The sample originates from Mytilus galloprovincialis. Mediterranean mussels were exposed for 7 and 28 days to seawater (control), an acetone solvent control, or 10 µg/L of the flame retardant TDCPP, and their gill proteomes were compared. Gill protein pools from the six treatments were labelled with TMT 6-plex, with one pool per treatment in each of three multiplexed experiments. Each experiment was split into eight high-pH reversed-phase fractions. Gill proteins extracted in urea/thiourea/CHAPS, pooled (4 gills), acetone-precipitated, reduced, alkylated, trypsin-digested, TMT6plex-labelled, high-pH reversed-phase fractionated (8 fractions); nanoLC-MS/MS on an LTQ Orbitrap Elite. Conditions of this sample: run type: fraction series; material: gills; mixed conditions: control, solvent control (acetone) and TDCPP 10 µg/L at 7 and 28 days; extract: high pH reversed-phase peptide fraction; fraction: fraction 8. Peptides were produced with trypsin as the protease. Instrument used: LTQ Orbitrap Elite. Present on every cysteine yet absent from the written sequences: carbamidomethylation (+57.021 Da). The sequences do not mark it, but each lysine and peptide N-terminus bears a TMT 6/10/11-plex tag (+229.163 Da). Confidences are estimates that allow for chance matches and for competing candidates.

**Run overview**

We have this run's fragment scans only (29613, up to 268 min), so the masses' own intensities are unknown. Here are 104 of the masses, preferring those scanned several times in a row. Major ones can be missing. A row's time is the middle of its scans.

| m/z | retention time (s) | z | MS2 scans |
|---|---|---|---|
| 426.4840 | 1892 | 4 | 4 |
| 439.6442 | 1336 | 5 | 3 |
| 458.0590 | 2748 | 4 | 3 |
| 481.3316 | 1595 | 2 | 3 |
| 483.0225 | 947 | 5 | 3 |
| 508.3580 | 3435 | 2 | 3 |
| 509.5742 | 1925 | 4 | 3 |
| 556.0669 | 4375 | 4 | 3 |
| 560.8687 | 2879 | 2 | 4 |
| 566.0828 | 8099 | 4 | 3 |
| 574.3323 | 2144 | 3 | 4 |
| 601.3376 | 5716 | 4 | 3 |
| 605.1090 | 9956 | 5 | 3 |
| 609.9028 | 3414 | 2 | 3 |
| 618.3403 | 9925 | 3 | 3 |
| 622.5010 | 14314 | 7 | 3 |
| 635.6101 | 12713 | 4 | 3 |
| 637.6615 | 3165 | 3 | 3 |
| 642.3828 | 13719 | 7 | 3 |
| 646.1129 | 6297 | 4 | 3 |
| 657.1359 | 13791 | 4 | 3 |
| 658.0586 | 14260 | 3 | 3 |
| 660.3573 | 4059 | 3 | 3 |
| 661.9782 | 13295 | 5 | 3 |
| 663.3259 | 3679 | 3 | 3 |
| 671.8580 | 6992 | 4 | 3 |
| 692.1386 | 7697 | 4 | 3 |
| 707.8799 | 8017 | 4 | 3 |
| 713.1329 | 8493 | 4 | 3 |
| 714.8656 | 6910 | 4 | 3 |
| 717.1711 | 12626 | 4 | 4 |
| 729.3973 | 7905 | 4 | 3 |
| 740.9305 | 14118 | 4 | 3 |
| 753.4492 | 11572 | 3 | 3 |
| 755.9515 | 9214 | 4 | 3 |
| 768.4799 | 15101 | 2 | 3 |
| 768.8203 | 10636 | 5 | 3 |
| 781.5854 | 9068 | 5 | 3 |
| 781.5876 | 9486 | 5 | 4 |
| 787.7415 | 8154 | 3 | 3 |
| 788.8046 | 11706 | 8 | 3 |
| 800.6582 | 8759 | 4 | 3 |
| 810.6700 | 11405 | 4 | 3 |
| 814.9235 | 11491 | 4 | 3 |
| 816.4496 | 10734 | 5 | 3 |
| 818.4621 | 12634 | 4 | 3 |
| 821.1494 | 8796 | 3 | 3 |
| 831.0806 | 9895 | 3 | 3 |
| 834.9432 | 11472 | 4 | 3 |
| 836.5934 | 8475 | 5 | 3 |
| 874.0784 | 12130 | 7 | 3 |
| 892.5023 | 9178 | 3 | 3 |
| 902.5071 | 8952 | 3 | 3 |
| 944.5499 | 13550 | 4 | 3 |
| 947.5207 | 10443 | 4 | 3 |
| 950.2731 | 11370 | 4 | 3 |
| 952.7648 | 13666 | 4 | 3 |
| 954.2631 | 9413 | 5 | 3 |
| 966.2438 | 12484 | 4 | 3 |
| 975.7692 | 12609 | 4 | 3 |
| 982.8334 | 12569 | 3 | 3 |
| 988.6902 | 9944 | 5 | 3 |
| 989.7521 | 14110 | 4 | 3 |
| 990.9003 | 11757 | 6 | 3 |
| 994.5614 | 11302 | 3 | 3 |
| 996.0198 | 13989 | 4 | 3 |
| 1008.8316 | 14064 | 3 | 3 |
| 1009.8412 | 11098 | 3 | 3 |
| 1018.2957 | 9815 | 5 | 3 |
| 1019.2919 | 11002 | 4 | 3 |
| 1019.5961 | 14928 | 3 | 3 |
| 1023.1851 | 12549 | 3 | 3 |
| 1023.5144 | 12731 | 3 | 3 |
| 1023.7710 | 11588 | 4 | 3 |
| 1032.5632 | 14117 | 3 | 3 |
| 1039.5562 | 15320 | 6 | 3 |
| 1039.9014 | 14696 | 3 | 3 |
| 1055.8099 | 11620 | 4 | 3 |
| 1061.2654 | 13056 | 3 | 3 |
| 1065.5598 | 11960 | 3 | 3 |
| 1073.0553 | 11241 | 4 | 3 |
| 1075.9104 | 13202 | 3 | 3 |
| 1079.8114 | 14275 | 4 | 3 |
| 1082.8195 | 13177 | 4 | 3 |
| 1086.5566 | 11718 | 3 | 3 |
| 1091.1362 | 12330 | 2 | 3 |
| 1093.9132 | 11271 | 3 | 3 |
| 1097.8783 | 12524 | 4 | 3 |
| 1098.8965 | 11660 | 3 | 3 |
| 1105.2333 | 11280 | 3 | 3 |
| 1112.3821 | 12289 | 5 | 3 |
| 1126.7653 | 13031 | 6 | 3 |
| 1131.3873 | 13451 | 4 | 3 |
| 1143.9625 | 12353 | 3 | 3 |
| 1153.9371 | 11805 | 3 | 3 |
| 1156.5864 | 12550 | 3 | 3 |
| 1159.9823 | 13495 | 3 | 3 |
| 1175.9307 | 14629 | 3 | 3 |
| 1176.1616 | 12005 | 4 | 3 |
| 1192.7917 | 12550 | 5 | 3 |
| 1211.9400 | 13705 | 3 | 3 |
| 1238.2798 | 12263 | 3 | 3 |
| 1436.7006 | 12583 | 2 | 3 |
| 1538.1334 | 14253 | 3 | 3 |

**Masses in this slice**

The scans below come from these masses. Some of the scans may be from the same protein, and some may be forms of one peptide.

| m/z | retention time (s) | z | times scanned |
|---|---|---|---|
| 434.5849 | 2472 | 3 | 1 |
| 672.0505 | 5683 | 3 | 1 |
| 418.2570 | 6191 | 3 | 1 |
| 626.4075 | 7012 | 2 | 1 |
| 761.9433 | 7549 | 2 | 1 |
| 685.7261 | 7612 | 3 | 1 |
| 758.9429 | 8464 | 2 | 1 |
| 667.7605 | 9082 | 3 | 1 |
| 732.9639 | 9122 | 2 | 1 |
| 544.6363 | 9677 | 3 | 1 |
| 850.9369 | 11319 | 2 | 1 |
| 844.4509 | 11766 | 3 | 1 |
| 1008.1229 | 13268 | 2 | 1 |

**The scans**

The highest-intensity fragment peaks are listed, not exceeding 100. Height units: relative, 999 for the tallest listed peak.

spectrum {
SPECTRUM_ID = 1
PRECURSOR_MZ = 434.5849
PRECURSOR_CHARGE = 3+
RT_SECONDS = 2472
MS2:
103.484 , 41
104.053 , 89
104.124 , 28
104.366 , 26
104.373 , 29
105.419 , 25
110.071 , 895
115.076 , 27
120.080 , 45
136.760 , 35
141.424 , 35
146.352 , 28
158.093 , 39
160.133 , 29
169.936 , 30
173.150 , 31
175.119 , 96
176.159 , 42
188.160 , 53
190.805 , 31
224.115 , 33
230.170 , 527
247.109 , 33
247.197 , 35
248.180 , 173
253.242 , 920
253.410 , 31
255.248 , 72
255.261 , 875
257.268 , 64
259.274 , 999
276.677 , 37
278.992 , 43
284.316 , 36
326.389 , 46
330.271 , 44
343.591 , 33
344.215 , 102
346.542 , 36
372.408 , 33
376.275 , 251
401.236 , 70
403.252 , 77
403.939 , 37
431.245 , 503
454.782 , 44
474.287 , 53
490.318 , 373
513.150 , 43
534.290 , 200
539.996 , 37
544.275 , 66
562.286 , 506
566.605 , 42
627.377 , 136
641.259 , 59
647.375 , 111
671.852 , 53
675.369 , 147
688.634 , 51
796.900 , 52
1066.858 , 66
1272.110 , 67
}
Explained peaks:
376.275 → y1+ +K
490.318 → y2+ +N
627.377 → y3+ +H
344.215 → b1+ +N
431.245 → b2+ +S
562.286 → b3+ +M
675.369 → b4+ +I
544.275 → b3-H2O+
403.252 → a2+
534.290 → a3+
647.375 → a4+
104.053 → imm M
110.071 → imm H
230.170 → whole tag
What it could be: {"NSMIHNK": "90%"}
From: type I protein arginine methyltransferase (MGAL_10B094014, A0A8B6E7Z6)

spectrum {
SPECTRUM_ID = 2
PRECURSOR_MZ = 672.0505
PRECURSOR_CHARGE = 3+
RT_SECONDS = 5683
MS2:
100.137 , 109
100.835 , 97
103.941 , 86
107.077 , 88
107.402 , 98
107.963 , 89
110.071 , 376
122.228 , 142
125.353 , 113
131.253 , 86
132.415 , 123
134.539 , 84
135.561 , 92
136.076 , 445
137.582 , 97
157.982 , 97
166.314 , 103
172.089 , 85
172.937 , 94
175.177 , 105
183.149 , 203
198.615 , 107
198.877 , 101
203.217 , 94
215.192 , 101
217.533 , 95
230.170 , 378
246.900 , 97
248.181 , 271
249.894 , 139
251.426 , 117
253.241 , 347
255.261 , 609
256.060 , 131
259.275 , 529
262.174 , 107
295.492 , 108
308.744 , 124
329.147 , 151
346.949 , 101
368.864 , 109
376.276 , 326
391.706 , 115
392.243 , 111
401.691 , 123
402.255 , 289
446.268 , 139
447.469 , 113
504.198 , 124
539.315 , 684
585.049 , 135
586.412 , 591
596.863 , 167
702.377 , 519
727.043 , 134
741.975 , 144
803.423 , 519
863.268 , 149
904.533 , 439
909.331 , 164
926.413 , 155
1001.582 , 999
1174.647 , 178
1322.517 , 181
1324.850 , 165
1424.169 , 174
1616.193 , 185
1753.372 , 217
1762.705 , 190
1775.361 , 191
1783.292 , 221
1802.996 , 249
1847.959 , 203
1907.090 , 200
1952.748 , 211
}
Explained peaks:
376.276 → y1+ +K
586.412 → y3+ +PL
904.533 → y7+
1001.582 → y8+ +P
402.255 → b2+ +TA
539.315 → b3+ +H
702.377 → b4+ +Y
803.423 → b5+ +T
329.147 → int PSGS
110.071 → imm H
136.076 → imm Y
230.170 → whole tag
What it could be: {"TAHYTPIPSGSSPLK": "99%"}
From: Dyskerin-like domain-containing protein (MGAL_10B092275A, A0A8B6CMR2)

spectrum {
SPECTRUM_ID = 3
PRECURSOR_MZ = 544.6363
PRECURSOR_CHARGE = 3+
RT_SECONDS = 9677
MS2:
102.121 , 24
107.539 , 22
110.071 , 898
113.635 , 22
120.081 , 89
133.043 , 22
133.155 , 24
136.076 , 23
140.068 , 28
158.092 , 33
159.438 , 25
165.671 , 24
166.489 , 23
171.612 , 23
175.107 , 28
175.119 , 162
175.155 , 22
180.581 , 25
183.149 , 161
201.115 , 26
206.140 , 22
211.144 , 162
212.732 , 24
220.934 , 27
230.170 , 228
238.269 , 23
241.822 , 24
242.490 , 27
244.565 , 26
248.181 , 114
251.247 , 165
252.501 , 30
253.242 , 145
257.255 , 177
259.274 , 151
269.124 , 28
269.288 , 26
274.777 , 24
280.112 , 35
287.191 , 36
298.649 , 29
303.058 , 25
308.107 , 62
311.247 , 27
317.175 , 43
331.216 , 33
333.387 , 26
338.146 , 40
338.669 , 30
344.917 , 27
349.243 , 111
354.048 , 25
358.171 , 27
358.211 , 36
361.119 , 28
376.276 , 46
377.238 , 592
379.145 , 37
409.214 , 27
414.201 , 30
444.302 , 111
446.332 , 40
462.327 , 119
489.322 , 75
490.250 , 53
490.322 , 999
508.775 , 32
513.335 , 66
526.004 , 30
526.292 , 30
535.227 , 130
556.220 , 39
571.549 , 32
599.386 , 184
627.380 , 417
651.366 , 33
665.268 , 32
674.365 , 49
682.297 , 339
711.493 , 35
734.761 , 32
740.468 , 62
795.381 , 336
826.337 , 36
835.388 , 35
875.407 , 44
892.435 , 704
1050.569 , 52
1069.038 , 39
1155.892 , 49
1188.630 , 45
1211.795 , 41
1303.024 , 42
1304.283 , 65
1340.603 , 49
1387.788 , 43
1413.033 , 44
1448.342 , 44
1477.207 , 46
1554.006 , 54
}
Explained peaks:
175.119 → y1+ +R
535.227 → y4+ +CAE
682.297 → y5+ +F
795.381 → y6+ +L
892.435 → y7+ +P
377.238 → b1+ +F
490.322 → b2+ +L
627.380 → b3+ +H
740.468 → b4+ +L
158.092 → y1-NH3+
358.171 → y3-NH3+
665.268 → y5-NH3+
875.407 → y7-NH3+
349.243 → a1+
462.327 → a2+
599.386 → a3+
183.149 → int LP-CO
211.144 → int LP
280.112 → int FC-CO
308.107 → int FC
358.211 → int PLF
361.119 → int CAE
379.145 → int FCA
110.071 → imm H
120.081 → imm F
133.043 → imm C(cam)
230.170 → whole tag
What it could be: {"FLHLPLFCAER": "99%"}
From: Signal recognition particle subunit SRP68 (MGAL_10B033792, A0A8B6H4W1)

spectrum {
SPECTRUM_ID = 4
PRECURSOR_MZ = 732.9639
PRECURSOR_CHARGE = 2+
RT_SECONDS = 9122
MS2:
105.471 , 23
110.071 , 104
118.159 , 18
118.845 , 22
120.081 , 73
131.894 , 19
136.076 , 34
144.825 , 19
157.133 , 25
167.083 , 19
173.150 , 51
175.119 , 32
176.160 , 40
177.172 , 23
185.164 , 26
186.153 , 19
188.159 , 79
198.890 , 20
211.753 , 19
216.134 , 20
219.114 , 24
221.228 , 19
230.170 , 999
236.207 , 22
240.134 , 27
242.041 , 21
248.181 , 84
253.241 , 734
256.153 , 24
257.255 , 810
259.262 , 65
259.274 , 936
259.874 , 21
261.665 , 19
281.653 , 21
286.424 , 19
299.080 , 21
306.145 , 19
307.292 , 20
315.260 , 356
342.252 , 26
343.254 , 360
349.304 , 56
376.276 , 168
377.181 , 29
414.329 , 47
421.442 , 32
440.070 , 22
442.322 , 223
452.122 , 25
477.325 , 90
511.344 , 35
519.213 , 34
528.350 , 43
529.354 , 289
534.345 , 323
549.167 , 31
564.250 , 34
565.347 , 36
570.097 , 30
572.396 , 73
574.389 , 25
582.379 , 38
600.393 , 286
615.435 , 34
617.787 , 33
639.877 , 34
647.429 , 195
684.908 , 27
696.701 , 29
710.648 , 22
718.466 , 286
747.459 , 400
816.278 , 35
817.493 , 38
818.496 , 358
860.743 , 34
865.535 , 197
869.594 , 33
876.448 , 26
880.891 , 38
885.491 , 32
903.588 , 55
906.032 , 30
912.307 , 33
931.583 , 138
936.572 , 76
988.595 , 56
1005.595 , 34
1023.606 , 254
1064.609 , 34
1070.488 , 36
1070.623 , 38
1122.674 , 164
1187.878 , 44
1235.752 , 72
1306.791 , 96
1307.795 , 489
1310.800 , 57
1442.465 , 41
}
Explained peaks:
376.276 → y1+ +K
477.325 → y2+ +T
534.345 → y3+ +G
647.429 → y4+ +L
718.466 → y5+ +A
865.535 → y6+ +F
936.572 → y7+ +A
1023.606 → y8+ +S
1122.674 → y9+ +V
343.254 → b1+ +I
442.322 → b2+ +V
529.354 → b3+ +S
600.393 → b4+ +A
747.459 → b5+ +F
818.496 → b6+ +A
931.583 → b7+ +L
988.595 → b8+ +G
1005.595 → y8-H2O+
511.344 → b3-H2O+
582.379 → b4-H2O+
315.260 → a1+
414.329 → a2+
572.396 → a4+
903.588 → a7+
219.114 → int AF
306.145 → int SAF
377.181 → int SAFA
120.081 → imm F
230.170 → whole tag
What it could be: {"IVSAFALGTK": "99%"}
From: Acetyl-CoA hydrolase (MGAL_10B032800, A0A8B6EXG2)

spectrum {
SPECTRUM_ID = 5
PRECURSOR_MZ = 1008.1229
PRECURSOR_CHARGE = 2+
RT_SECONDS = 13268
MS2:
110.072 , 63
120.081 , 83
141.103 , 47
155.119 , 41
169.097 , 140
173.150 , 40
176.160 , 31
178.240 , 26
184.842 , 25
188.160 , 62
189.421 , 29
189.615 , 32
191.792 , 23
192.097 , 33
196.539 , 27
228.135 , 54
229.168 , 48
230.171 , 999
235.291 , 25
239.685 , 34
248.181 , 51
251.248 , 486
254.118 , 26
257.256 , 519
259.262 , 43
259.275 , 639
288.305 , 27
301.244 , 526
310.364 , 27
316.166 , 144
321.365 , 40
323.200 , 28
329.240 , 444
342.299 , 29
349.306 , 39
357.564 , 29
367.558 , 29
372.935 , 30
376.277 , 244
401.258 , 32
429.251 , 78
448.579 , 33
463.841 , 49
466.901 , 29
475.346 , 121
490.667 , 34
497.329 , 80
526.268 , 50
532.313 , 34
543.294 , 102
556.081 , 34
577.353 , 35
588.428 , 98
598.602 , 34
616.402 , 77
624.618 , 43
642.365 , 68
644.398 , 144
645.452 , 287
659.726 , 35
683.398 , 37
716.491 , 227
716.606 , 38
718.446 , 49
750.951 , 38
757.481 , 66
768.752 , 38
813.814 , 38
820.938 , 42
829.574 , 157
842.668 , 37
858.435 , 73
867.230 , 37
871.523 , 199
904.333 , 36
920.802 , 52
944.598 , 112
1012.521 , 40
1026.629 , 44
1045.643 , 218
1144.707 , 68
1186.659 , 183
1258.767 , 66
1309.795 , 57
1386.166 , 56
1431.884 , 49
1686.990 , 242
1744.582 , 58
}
Explained peaks:
376.277 → y1+ +K
475.346 → y2+ +V
588.428 → y3+ +L
645.452 → y4+ +G
716.491 → y5+ +A
829.574 → y6+ +I
944.598 → y7+ +D
1045.643 → y8+ +T
1144.707 → y9+ +V
1258.767 → y10+ +N
1686.990 → y14+
329.240 → b1+ +V
497.329 → b3+ +PA
644.398 → b4+ +F
757.481 → b5+ +L
871.523 → b6+ +N
1186.659 → b9+ +VTD
750.951 → y12-H2O++
301.244 → a1+
616.402 → a4+
316.166 → int PAF
429.251 → int PAFL
543.294 → int PAFLN
642.365 → int PAFLNV
120.081 → imm F
230.171 → whole tag
What it could be: {"VPAFLNVTDIAGLVK": "99%"}
From: Obg-like ATPase 1 (MGAL_10B076908, A0A8B6FBK7)

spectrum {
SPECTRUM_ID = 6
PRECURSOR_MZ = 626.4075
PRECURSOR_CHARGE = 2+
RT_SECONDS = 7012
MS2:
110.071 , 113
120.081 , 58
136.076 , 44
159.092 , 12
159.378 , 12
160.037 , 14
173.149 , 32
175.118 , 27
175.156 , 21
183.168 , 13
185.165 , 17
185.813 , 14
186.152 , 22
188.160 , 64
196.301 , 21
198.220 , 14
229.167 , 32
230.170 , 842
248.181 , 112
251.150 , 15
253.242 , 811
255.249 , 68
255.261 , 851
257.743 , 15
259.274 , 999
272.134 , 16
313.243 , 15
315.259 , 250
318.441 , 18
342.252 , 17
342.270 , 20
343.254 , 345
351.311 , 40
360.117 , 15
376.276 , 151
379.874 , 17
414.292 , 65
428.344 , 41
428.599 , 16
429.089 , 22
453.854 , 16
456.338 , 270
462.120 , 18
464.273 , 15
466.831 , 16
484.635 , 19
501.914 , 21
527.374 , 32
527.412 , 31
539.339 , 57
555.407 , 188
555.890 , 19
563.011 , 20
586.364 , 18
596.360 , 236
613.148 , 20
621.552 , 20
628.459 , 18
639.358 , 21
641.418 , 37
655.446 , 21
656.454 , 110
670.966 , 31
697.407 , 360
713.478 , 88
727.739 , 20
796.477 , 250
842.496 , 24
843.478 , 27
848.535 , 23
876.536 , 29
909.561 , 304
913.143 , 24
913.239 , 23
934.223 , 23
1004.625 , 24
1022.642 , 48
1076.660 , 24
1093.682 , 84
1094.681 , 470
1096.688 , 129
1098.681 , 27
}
Explained peaks:
376.276 → y1+ +K
539.339 → y2+ +Y
596.360 → y3+ +G
697.407 → y4+ +T
796.477 → y5+ +V
909.561 → y6+ +I
343.254 → b1+ +I
456.338 → b2+ +I
555.407 → b3+ +V
656.454 → b4+ +T
713.478 → b5+ +G
876.536 → b6+ +Y
315.259 → a1+
428.344 → a2+
527.412 → a3+
628.459 → a4+
136.076 → imm Y
230.170 → whole tag
What it could be: {"IIVTGYK": "90%"}
From: Obg-like ATPase 1 (MGAL_10B076908, A0A8B6FBK7)

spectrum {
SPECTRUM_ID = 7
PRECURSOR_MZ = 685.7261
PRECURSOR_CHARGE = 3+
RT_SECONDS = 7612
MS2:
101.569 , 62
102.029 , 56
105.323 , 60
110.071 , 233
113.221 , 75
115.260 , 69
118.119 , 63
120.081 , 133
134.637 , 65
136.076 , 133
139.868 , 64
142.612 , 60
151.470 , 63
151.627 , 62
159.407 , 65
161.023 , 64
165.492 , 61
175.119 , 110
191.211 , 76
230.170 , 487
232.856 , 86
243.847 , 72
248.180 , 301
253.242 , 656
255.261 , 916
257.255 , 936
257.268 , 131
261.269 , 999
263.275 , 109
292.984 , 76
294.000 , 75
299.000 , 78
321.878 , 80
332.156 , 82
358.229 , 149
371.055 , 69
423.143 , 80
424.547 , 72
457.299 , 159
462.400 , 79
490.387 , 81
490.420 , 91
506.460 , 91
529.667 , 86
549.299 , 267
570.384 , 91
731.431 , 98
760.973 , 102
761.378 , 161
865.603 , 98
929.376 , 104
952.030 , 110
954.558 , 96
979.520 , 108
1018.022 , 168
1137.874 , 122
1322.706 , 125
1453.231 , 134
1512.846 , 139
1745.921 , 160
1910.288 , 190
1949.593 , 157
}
Explained peaks:
175.119 → y1+ +R
549.299 → y5+
761.378 → y7+ +PD
358.229 → b2+ +GA
457.299 → b3+ +V
570.384 → b4+ +L
332.156 → y3-NH3+
120.081 → imm F
136.076 → imm Y
230.170 → whole tag
What it could be: {"GAVLFGYKPDSISSR": "90%"}
From: Uncharacterized protein (MGAL_10B074563, A0A8B6CCX4)

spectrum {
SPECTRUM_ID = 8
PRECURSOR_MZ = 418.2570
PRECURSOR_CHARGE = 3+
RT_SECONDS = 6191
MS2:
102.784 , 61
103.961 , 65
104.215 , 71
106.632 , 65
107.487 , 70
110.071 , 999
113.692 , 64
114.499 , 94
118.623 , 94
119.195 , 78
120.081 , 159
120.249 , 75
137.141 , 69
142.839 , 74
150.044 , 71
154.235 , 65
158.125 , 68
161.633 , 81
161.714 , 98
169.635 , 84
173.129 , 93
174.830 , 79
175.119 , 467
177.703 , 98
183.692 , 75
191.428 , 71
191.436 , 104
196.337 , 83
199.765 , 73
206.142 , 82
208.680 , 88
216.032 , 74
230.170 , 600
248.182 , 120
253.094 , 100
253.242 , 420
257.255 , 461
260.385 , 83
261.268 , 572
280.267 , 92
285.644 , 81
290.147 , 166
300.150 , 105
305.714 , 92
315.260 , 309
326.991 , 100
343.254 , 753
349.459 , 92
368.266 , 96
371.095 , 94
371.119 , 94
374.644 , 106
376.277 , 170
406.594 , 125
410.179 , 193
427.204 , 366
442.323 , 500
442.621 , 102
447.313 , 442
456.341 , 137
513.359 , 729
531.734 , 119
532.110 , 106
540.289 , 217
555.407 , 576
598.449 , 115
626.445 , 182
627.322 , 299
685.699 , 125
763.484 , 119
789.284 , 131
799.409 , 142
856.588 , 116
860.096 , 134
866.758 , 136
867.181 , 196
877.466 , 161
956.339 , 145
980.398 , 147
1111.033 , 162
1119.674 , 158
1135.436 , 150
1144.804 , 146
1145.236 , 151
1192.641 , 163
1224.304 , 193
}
Explained peaks:
175.119 → y1+ +R
290.147 → y2+ +D
427.204 → y3+ +H
540.289 → y4+ +L
627.322 → y5+ +S
343.254 → b1+ +I
456.341 → b2+ +I
513.359 → b3+ +G
626.445 → b4+ +L
410.179 → y3-NH3+
315.260 → a1+
598.449 → a4+
110.071 → imm H
230.170 → whole tag
What it could be: {"IIGLSLHDR": "99%"}
From: RRM domain-containing protein (MGAL_10B020971, A0A8B6BZT7)

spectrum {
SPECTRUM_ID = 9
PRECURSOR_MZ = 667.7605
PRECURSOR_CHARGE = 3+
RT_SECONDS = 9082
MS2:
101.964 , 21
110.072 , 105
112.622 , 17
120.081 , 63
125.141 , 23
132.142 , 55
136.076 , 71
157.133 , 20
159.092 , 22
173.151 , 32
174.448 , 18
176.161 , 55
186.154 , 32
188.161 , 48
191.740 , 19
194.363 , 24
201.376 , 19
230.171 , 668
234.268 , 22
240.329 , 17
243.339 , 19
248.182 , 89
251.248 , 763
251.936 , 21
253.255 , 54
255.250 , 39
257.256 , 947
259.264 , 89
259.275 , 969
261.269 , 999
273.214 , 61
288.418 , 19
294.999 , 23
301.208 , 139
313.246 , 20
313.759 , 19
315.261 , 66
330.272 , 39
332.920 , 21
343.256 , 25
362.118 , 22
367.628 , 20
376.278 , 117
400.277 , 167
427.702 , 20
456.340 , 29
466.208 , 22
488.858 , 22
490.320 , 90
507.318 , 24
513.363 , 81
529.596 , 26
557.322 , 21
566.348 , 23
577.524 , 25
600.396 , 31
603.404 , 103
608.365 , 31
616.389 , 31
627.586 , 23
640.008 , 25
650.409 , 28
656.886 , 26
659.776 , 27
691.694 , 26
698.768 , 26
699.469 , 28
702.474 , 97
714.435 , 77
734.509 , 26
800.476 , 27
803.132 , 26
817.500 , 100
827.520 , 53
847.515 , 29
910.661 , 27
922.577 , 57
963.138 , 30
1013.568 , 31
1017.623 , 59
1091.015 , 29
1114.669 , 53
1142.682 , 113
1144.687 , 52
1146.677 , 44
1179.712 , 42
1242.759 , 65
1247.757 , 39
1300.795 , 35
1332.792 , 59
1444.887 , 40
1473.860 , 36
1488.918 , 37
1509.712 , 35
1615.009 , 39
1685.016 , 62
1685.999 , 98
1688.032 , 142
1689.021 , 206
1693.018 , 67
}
Explained peaks:
376.278 → y1+ +K
490.320 → y2+ +N
603.404 → y3+ +L
702.474 → y4+ +V
817.500 → y5+ +D
1488.918 → y9+
301.208 → b1+ +A
400.277 → b2+ +V
513.363 → b3+ +I
600.396 → b4+ +S
714.435 → b5+ +N
827.520 → b6+ +L
650.409 → b8++ +KD
800.476 → y5-NH3+
273.214 → a1+
230.171 → whole tag
What it could be: {"AVISNLKDVLNK": "90%"}
From: F-actin-capping protein subunit beta (MGAL_10B051770, A0A8B6EAL5)

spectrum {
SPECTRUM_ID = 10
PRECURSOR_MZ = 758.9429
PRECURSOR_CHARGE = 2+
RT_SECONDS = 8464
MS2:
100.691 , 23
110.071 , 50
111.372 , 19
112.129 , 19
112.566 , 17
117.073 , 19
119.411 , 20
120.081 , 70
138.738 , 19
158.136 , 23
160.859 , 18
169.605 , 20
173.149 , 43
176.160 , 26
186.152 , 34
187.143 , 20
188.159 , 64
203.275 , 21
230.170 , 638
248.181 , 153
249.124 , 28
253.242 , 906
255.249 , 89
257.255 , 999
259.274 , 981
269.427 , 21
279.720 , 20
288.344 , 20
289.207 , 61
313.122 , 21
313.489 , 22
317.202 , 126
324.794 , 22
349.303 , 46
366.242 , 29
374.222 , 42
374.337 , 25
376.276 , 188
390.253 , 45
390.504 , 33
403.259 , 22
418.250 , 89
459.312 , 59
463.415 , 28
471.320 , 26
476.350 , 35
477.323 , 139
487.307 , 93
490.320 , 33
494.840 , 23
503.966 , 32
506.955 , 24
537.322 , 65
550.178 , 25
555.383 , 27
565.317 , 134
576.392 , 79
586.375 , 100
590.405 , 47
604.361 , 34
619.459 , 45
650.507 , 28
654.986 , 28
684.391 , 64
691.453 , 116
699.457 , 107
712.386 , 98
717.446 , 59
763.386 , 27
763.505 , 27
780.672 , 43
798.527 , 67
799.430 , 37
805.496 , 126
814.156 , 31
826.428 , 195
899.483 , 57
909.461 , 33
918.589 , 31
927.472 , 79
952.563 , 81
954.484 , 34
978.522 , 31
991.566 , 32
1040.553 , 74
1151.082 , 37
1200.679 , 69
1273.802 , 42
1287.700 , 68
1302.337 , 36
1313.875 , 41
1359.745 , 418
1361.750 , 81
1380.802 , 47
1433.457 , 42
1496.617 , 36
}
Explained peaks:
376.276 → y1+ +K
477.323 → y2+ +T
590.405 → y3+ +L
691.453 → y4+ +T
805.496 → y5+ +N
952.563 → y6+ +F
1200.679 → y8+ +TF
317.202 → b1+ +S
418.250 → b2+ +T
565.317 → b3+ +F
712.386 → b4+ +F
826.428 → b5+ +N
927.472 → b6+ +T
1040.553 → b7+ +L
459.312 → y2-H2O+
909.461 → b6-H2O+
289.207 → a1+
390.253 → a2+
537.322 → a3+
684.391 → a4+
899.483 → a6+
120.081 → imm F
230.170 → whole tag
What it could be: {"STFFNTLTK": "99%"}
From: Obg-like ATPase 1 (MGAL_10B076908, A0A8B6FBK7)

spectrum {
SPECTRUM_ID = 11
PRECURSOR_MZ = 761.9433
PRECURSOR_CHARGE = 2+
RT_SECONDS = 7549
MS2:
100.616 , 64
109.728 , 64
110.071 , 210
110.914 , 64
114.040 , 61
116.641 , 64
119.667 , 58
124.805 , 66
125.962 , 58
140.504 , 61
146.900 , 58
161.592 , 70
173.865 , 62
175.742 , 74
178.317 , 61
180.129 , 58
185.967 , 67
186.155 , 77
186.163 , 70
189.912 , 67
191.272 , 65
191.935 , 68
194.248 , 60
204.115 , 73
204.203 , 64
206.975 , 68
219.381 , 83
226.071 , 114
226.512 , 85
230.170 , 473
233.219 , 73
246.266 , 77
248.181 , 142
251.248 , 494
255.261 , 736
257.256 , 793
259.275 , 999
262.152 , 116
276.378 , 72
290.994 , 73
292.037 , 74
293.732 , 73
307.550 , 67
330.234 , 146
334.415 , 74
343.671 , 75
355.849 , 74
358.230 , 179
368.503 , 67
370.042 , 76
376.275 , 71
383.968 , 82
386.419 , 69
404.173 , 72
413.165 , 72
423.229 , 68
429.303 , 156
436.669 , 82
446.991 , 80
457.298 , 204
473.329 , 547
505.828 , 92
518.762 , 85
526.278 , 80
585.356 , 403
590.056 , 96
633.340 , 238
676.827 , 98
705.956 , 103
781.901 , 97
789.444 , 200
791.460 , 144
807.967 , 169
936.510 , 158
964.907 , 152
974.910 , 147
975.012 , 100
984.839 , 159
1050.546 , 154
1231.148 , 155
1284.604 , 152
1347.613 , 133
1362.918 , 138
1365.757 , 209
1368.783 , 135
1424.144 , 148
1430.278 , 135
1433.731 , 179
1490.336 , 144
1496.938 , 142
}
Explained peaks:
376.275 → y1+ +K
473.329 → y2+ +P
791.460 → y5+ +GFN
358.230 → b2+ +GA
457.298 → b3+ +V
585.356 → b4+ +Q
789.444 → b6+ +FG
936.510 → b7+ +F
1050.546 → b8+ +N
330.234 → a2+
429.303 → a3+
230.170 → whole tag
What it could be: {"GAVQFGFNPK": "99%"}
From: Uncharacterized protein (MGAL_10B022091, A0A8B6EUN1)

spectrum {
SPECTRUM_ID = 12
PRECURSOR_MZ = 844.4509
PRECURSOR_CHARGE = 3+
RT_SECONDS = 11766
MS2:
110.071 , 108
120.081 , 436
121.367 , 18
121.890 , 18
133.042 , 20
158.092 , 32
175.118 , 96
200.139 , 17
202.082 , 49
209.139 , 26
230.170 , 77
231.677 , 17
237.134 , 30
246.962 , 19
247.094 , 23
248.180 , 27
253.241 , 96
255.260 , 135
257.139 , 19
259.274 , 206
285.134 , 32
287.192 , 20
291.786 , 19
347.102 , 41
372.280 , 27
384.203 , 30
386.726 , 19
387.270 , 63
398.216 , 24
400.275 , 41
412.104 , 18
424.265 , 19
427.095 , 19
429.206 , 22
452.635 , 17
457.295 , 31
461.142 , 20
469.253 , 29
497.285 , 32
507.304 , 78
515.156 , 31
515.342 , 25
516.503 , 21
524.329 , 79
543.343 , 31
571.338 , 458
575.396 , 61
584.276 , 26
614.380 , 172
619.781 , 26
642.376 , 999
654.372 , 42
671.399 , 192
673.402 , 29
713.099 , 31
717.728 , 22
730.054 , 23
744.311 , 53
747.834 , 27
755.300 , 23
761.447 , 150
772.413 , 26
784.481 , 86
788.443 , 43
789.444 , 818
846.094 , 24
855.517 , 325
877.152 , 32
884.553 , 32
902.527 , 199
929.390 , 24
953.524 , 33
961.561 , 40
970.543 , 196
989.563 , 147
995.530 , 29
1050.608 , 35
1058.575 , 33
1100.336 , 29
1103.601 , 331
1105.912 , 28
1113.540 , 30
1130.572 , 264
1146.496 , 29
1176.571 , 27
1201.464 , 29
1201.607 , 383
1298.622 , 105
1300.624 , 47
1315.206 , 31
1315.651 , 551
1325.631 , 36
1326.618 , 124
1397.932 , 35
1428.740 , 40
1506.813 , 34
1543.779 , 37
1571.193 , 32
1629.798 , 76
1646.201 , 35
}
Explained peaks:
175.118 → y1+ +R
387.270 → y3+ +VI
524.329 → y4+ +H
671.399 → y5+ +F
784.481 → y6+ +I
855.517 → y7+ +A
970.543 → y8+ +D
1130.572 → y9+ +C
1201.607 → y10+ +A
1315.651 → y11+ +N
1428.740 → y12+ +I
1629.798 → y14+ +SN
287.192 → b1+ +G
400.275 → b2+ +L
457.295 → b3+ +G
571.338 → b4+ +N
642.376 → b5+ +A
789.444 → b6+ +F
902.527 → b7+ +L
989.563 → b8+ +S
1103.601 → b9+ +N
158.092 → y1-NH3+
507.304 → y4-NH3+
654.372 → y5-NH3+
953.524 → y8-NH3+
1113.540 → y9-NH3+
1298.622 → y11-NH3+
772.413 → b6-NH3+
1543.779 → b13-H2O+
372.280 → a2+
543.343 → a4+
614.380 → a5+
761.447 → a6+
961.561 → a8+
202.082 → int SN
209.139 → int HV-CO
237.134 → int HV
257.139 → int FH-CO
285.134 → int FH
347.102 → int ACD
384.203 → int FHV
398.216 → int IFH
429.206 → int SNIN
461.142 → int NACD
469.253 → int AIFH
497.285 → int IFHV
110.071 → imm H
120.081 → imm F
133.042 → imm C(cam)
230.170 → whole tag
What it could be: {"GLGNAFLSNINACDAIFHVIR": "99%"}
From: Obg-like ATPase 1 (MGAL_10B076908, A0A8B6FBK7)

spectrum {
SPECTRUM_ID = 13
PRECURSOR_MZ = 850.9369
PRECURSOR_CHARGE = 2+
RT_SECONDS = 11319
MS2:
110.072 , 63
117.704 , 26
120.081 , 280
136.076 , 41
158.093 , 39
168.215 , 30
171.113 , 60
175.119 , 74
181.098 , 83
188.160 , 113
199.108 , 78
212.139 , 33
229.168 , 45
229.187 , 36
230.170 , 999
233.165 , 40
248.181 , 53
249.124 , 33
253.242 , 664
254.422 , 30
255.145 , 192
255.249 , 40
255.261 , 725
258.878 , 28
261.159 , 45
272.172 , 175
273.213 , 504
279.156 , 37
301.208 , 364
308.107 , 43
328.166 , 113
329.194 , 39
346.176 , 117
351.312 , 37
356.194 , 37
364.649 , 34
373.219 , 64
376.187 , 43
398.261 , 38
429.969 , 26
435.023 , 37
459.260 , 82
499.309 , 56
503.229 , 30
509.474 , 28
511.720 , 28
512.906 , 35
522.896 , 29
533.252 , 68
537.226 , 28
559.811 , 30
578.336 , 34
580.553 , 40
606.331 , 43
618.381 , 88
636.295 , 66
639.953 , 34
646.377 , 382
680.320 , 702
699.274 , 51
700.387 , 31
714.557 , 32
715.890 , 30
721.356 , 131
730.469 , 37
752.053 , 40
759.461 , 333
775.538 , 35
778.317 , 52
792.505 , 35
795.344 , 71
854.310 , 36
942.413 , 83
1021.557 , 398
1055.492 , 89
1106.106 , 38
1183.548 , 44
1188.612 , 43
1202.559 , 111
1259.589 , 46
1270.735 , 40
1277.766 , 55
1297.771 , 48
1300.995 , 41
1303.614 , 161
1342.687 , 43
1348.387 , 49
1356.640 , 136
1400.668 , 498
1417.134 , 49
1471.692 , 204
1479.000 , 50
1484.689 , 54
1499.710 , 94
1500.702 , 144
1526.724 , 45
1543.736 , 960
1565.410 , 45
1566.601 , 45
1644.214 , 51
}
Explained peaks:
175.119 → y1+ +R
272.172 → y2+ +P
373.219 → y3+ +T
533.252 → y4+ +C
680.320 → y5+ +F
795.344 → y6+ +D
942.413 → y7+ +F
1055.492 → y8+ +L
1202.559 → y9+ +F
1303.614 → y10+ +T
1400.668 → y11+ +P
301.208 → b1+ +A
398.261 → b2+ +P
499.309 → b3+ +T
646.377 → b4+ +F
759.461 → b5+ +L
1021.557 → b7+ +FD
158.093 → y1-NH3+
255.145 → y2-NH3+
356.194 → y3-NH3+
778.317 → y6-NH3+
273.213 → a1+
618.381 → a4+
328.166 → int PTF-H2O
346.176 → int PTF
376.187 → int LFD
459.260 → int PTFL
606.331 → int PTFLF
721.356 → int PTFLFD
120.081 → imm F
230.170 → whole tag
What it could be: {"APTFLFDFCTPR": "99%"}
From: Choline/ethanolamine kinase (MGAL_10B042037, A0A8B6DRE9)

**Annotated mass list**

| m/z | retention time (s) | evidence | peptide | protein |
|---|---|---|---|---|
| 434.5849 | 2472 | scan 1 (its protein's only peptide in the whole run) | NSMIHNK | type I protein arginine methyltransferase (A0A8B6E7Z6) (rests on one peptide) |
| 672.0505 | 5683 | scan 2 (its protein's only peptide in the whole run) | TAHYTPIPSGSSPLK | Dyskerin-like domain-containing protein (A0A8B6CMR2) (rests on one peptide) |
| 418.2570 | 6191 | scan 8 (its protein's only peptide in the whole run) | IIGLSLHDR | RRM domain-containing protein (A0A8B6BZT7) (rests on one peptide) |
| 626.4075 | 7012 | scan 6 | IIVTGYK | Obg-like ATPase 1 (A0A8B6FBK7) |
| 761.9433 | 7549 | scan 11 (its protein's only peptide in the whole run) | GAVQFGFNPK | Uncharacterized protein (A0A8B6EUN1) (rests on one peptide) |
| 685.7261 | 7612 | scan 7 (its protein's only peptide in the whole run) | GAVLFGYKPDSISSR | Uncharacterized protein (A0A8B6CCX4) (rests on one peptide) |
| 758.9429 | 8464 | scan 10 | STFFNTLTK | Obg-like ATPase 1 (A0A8B6FBK7) |
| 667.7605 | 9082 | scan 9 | AVISNLKDVLNK | F-actin-capping protein subunit beta (A0A8B6EAL5) |
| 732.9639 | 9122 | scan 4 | IVSAFALGTK | Acetyl-CoA hydrolase (A0A8B6EXG2) |
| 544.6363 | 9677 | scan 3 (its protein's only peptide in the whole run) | FLHLPLFCAER | Signal recognition particle subunit SRP68 (A0A8B6H4W1) (rests on one peptide) |
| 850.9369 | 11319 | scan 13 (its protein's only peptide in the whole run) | APTFLFDFCTPR | Choline/ethanolamine kinase (A0A8B6DRE9) (rests on one peptide) |
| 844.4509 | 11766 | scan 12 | GLGNAFLSNINACDAIFHVIR | Obg-like ATPase 1 (A0A8B6FBK7) |
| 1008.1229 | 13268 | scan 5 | VPAFLNVTDIAGLVK | Obg-like ATPase 1 (A0A8B6FBK7) |

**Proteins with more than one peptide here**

- Scans 5, 6, 10 and 12: 4 peptides of Obg-like ATPase 1 (MGAL_10B076908, A0A8B6FBK7). These scans cover residues 2-10, 50-64, 71-91 and 259-265 of its 362 residues.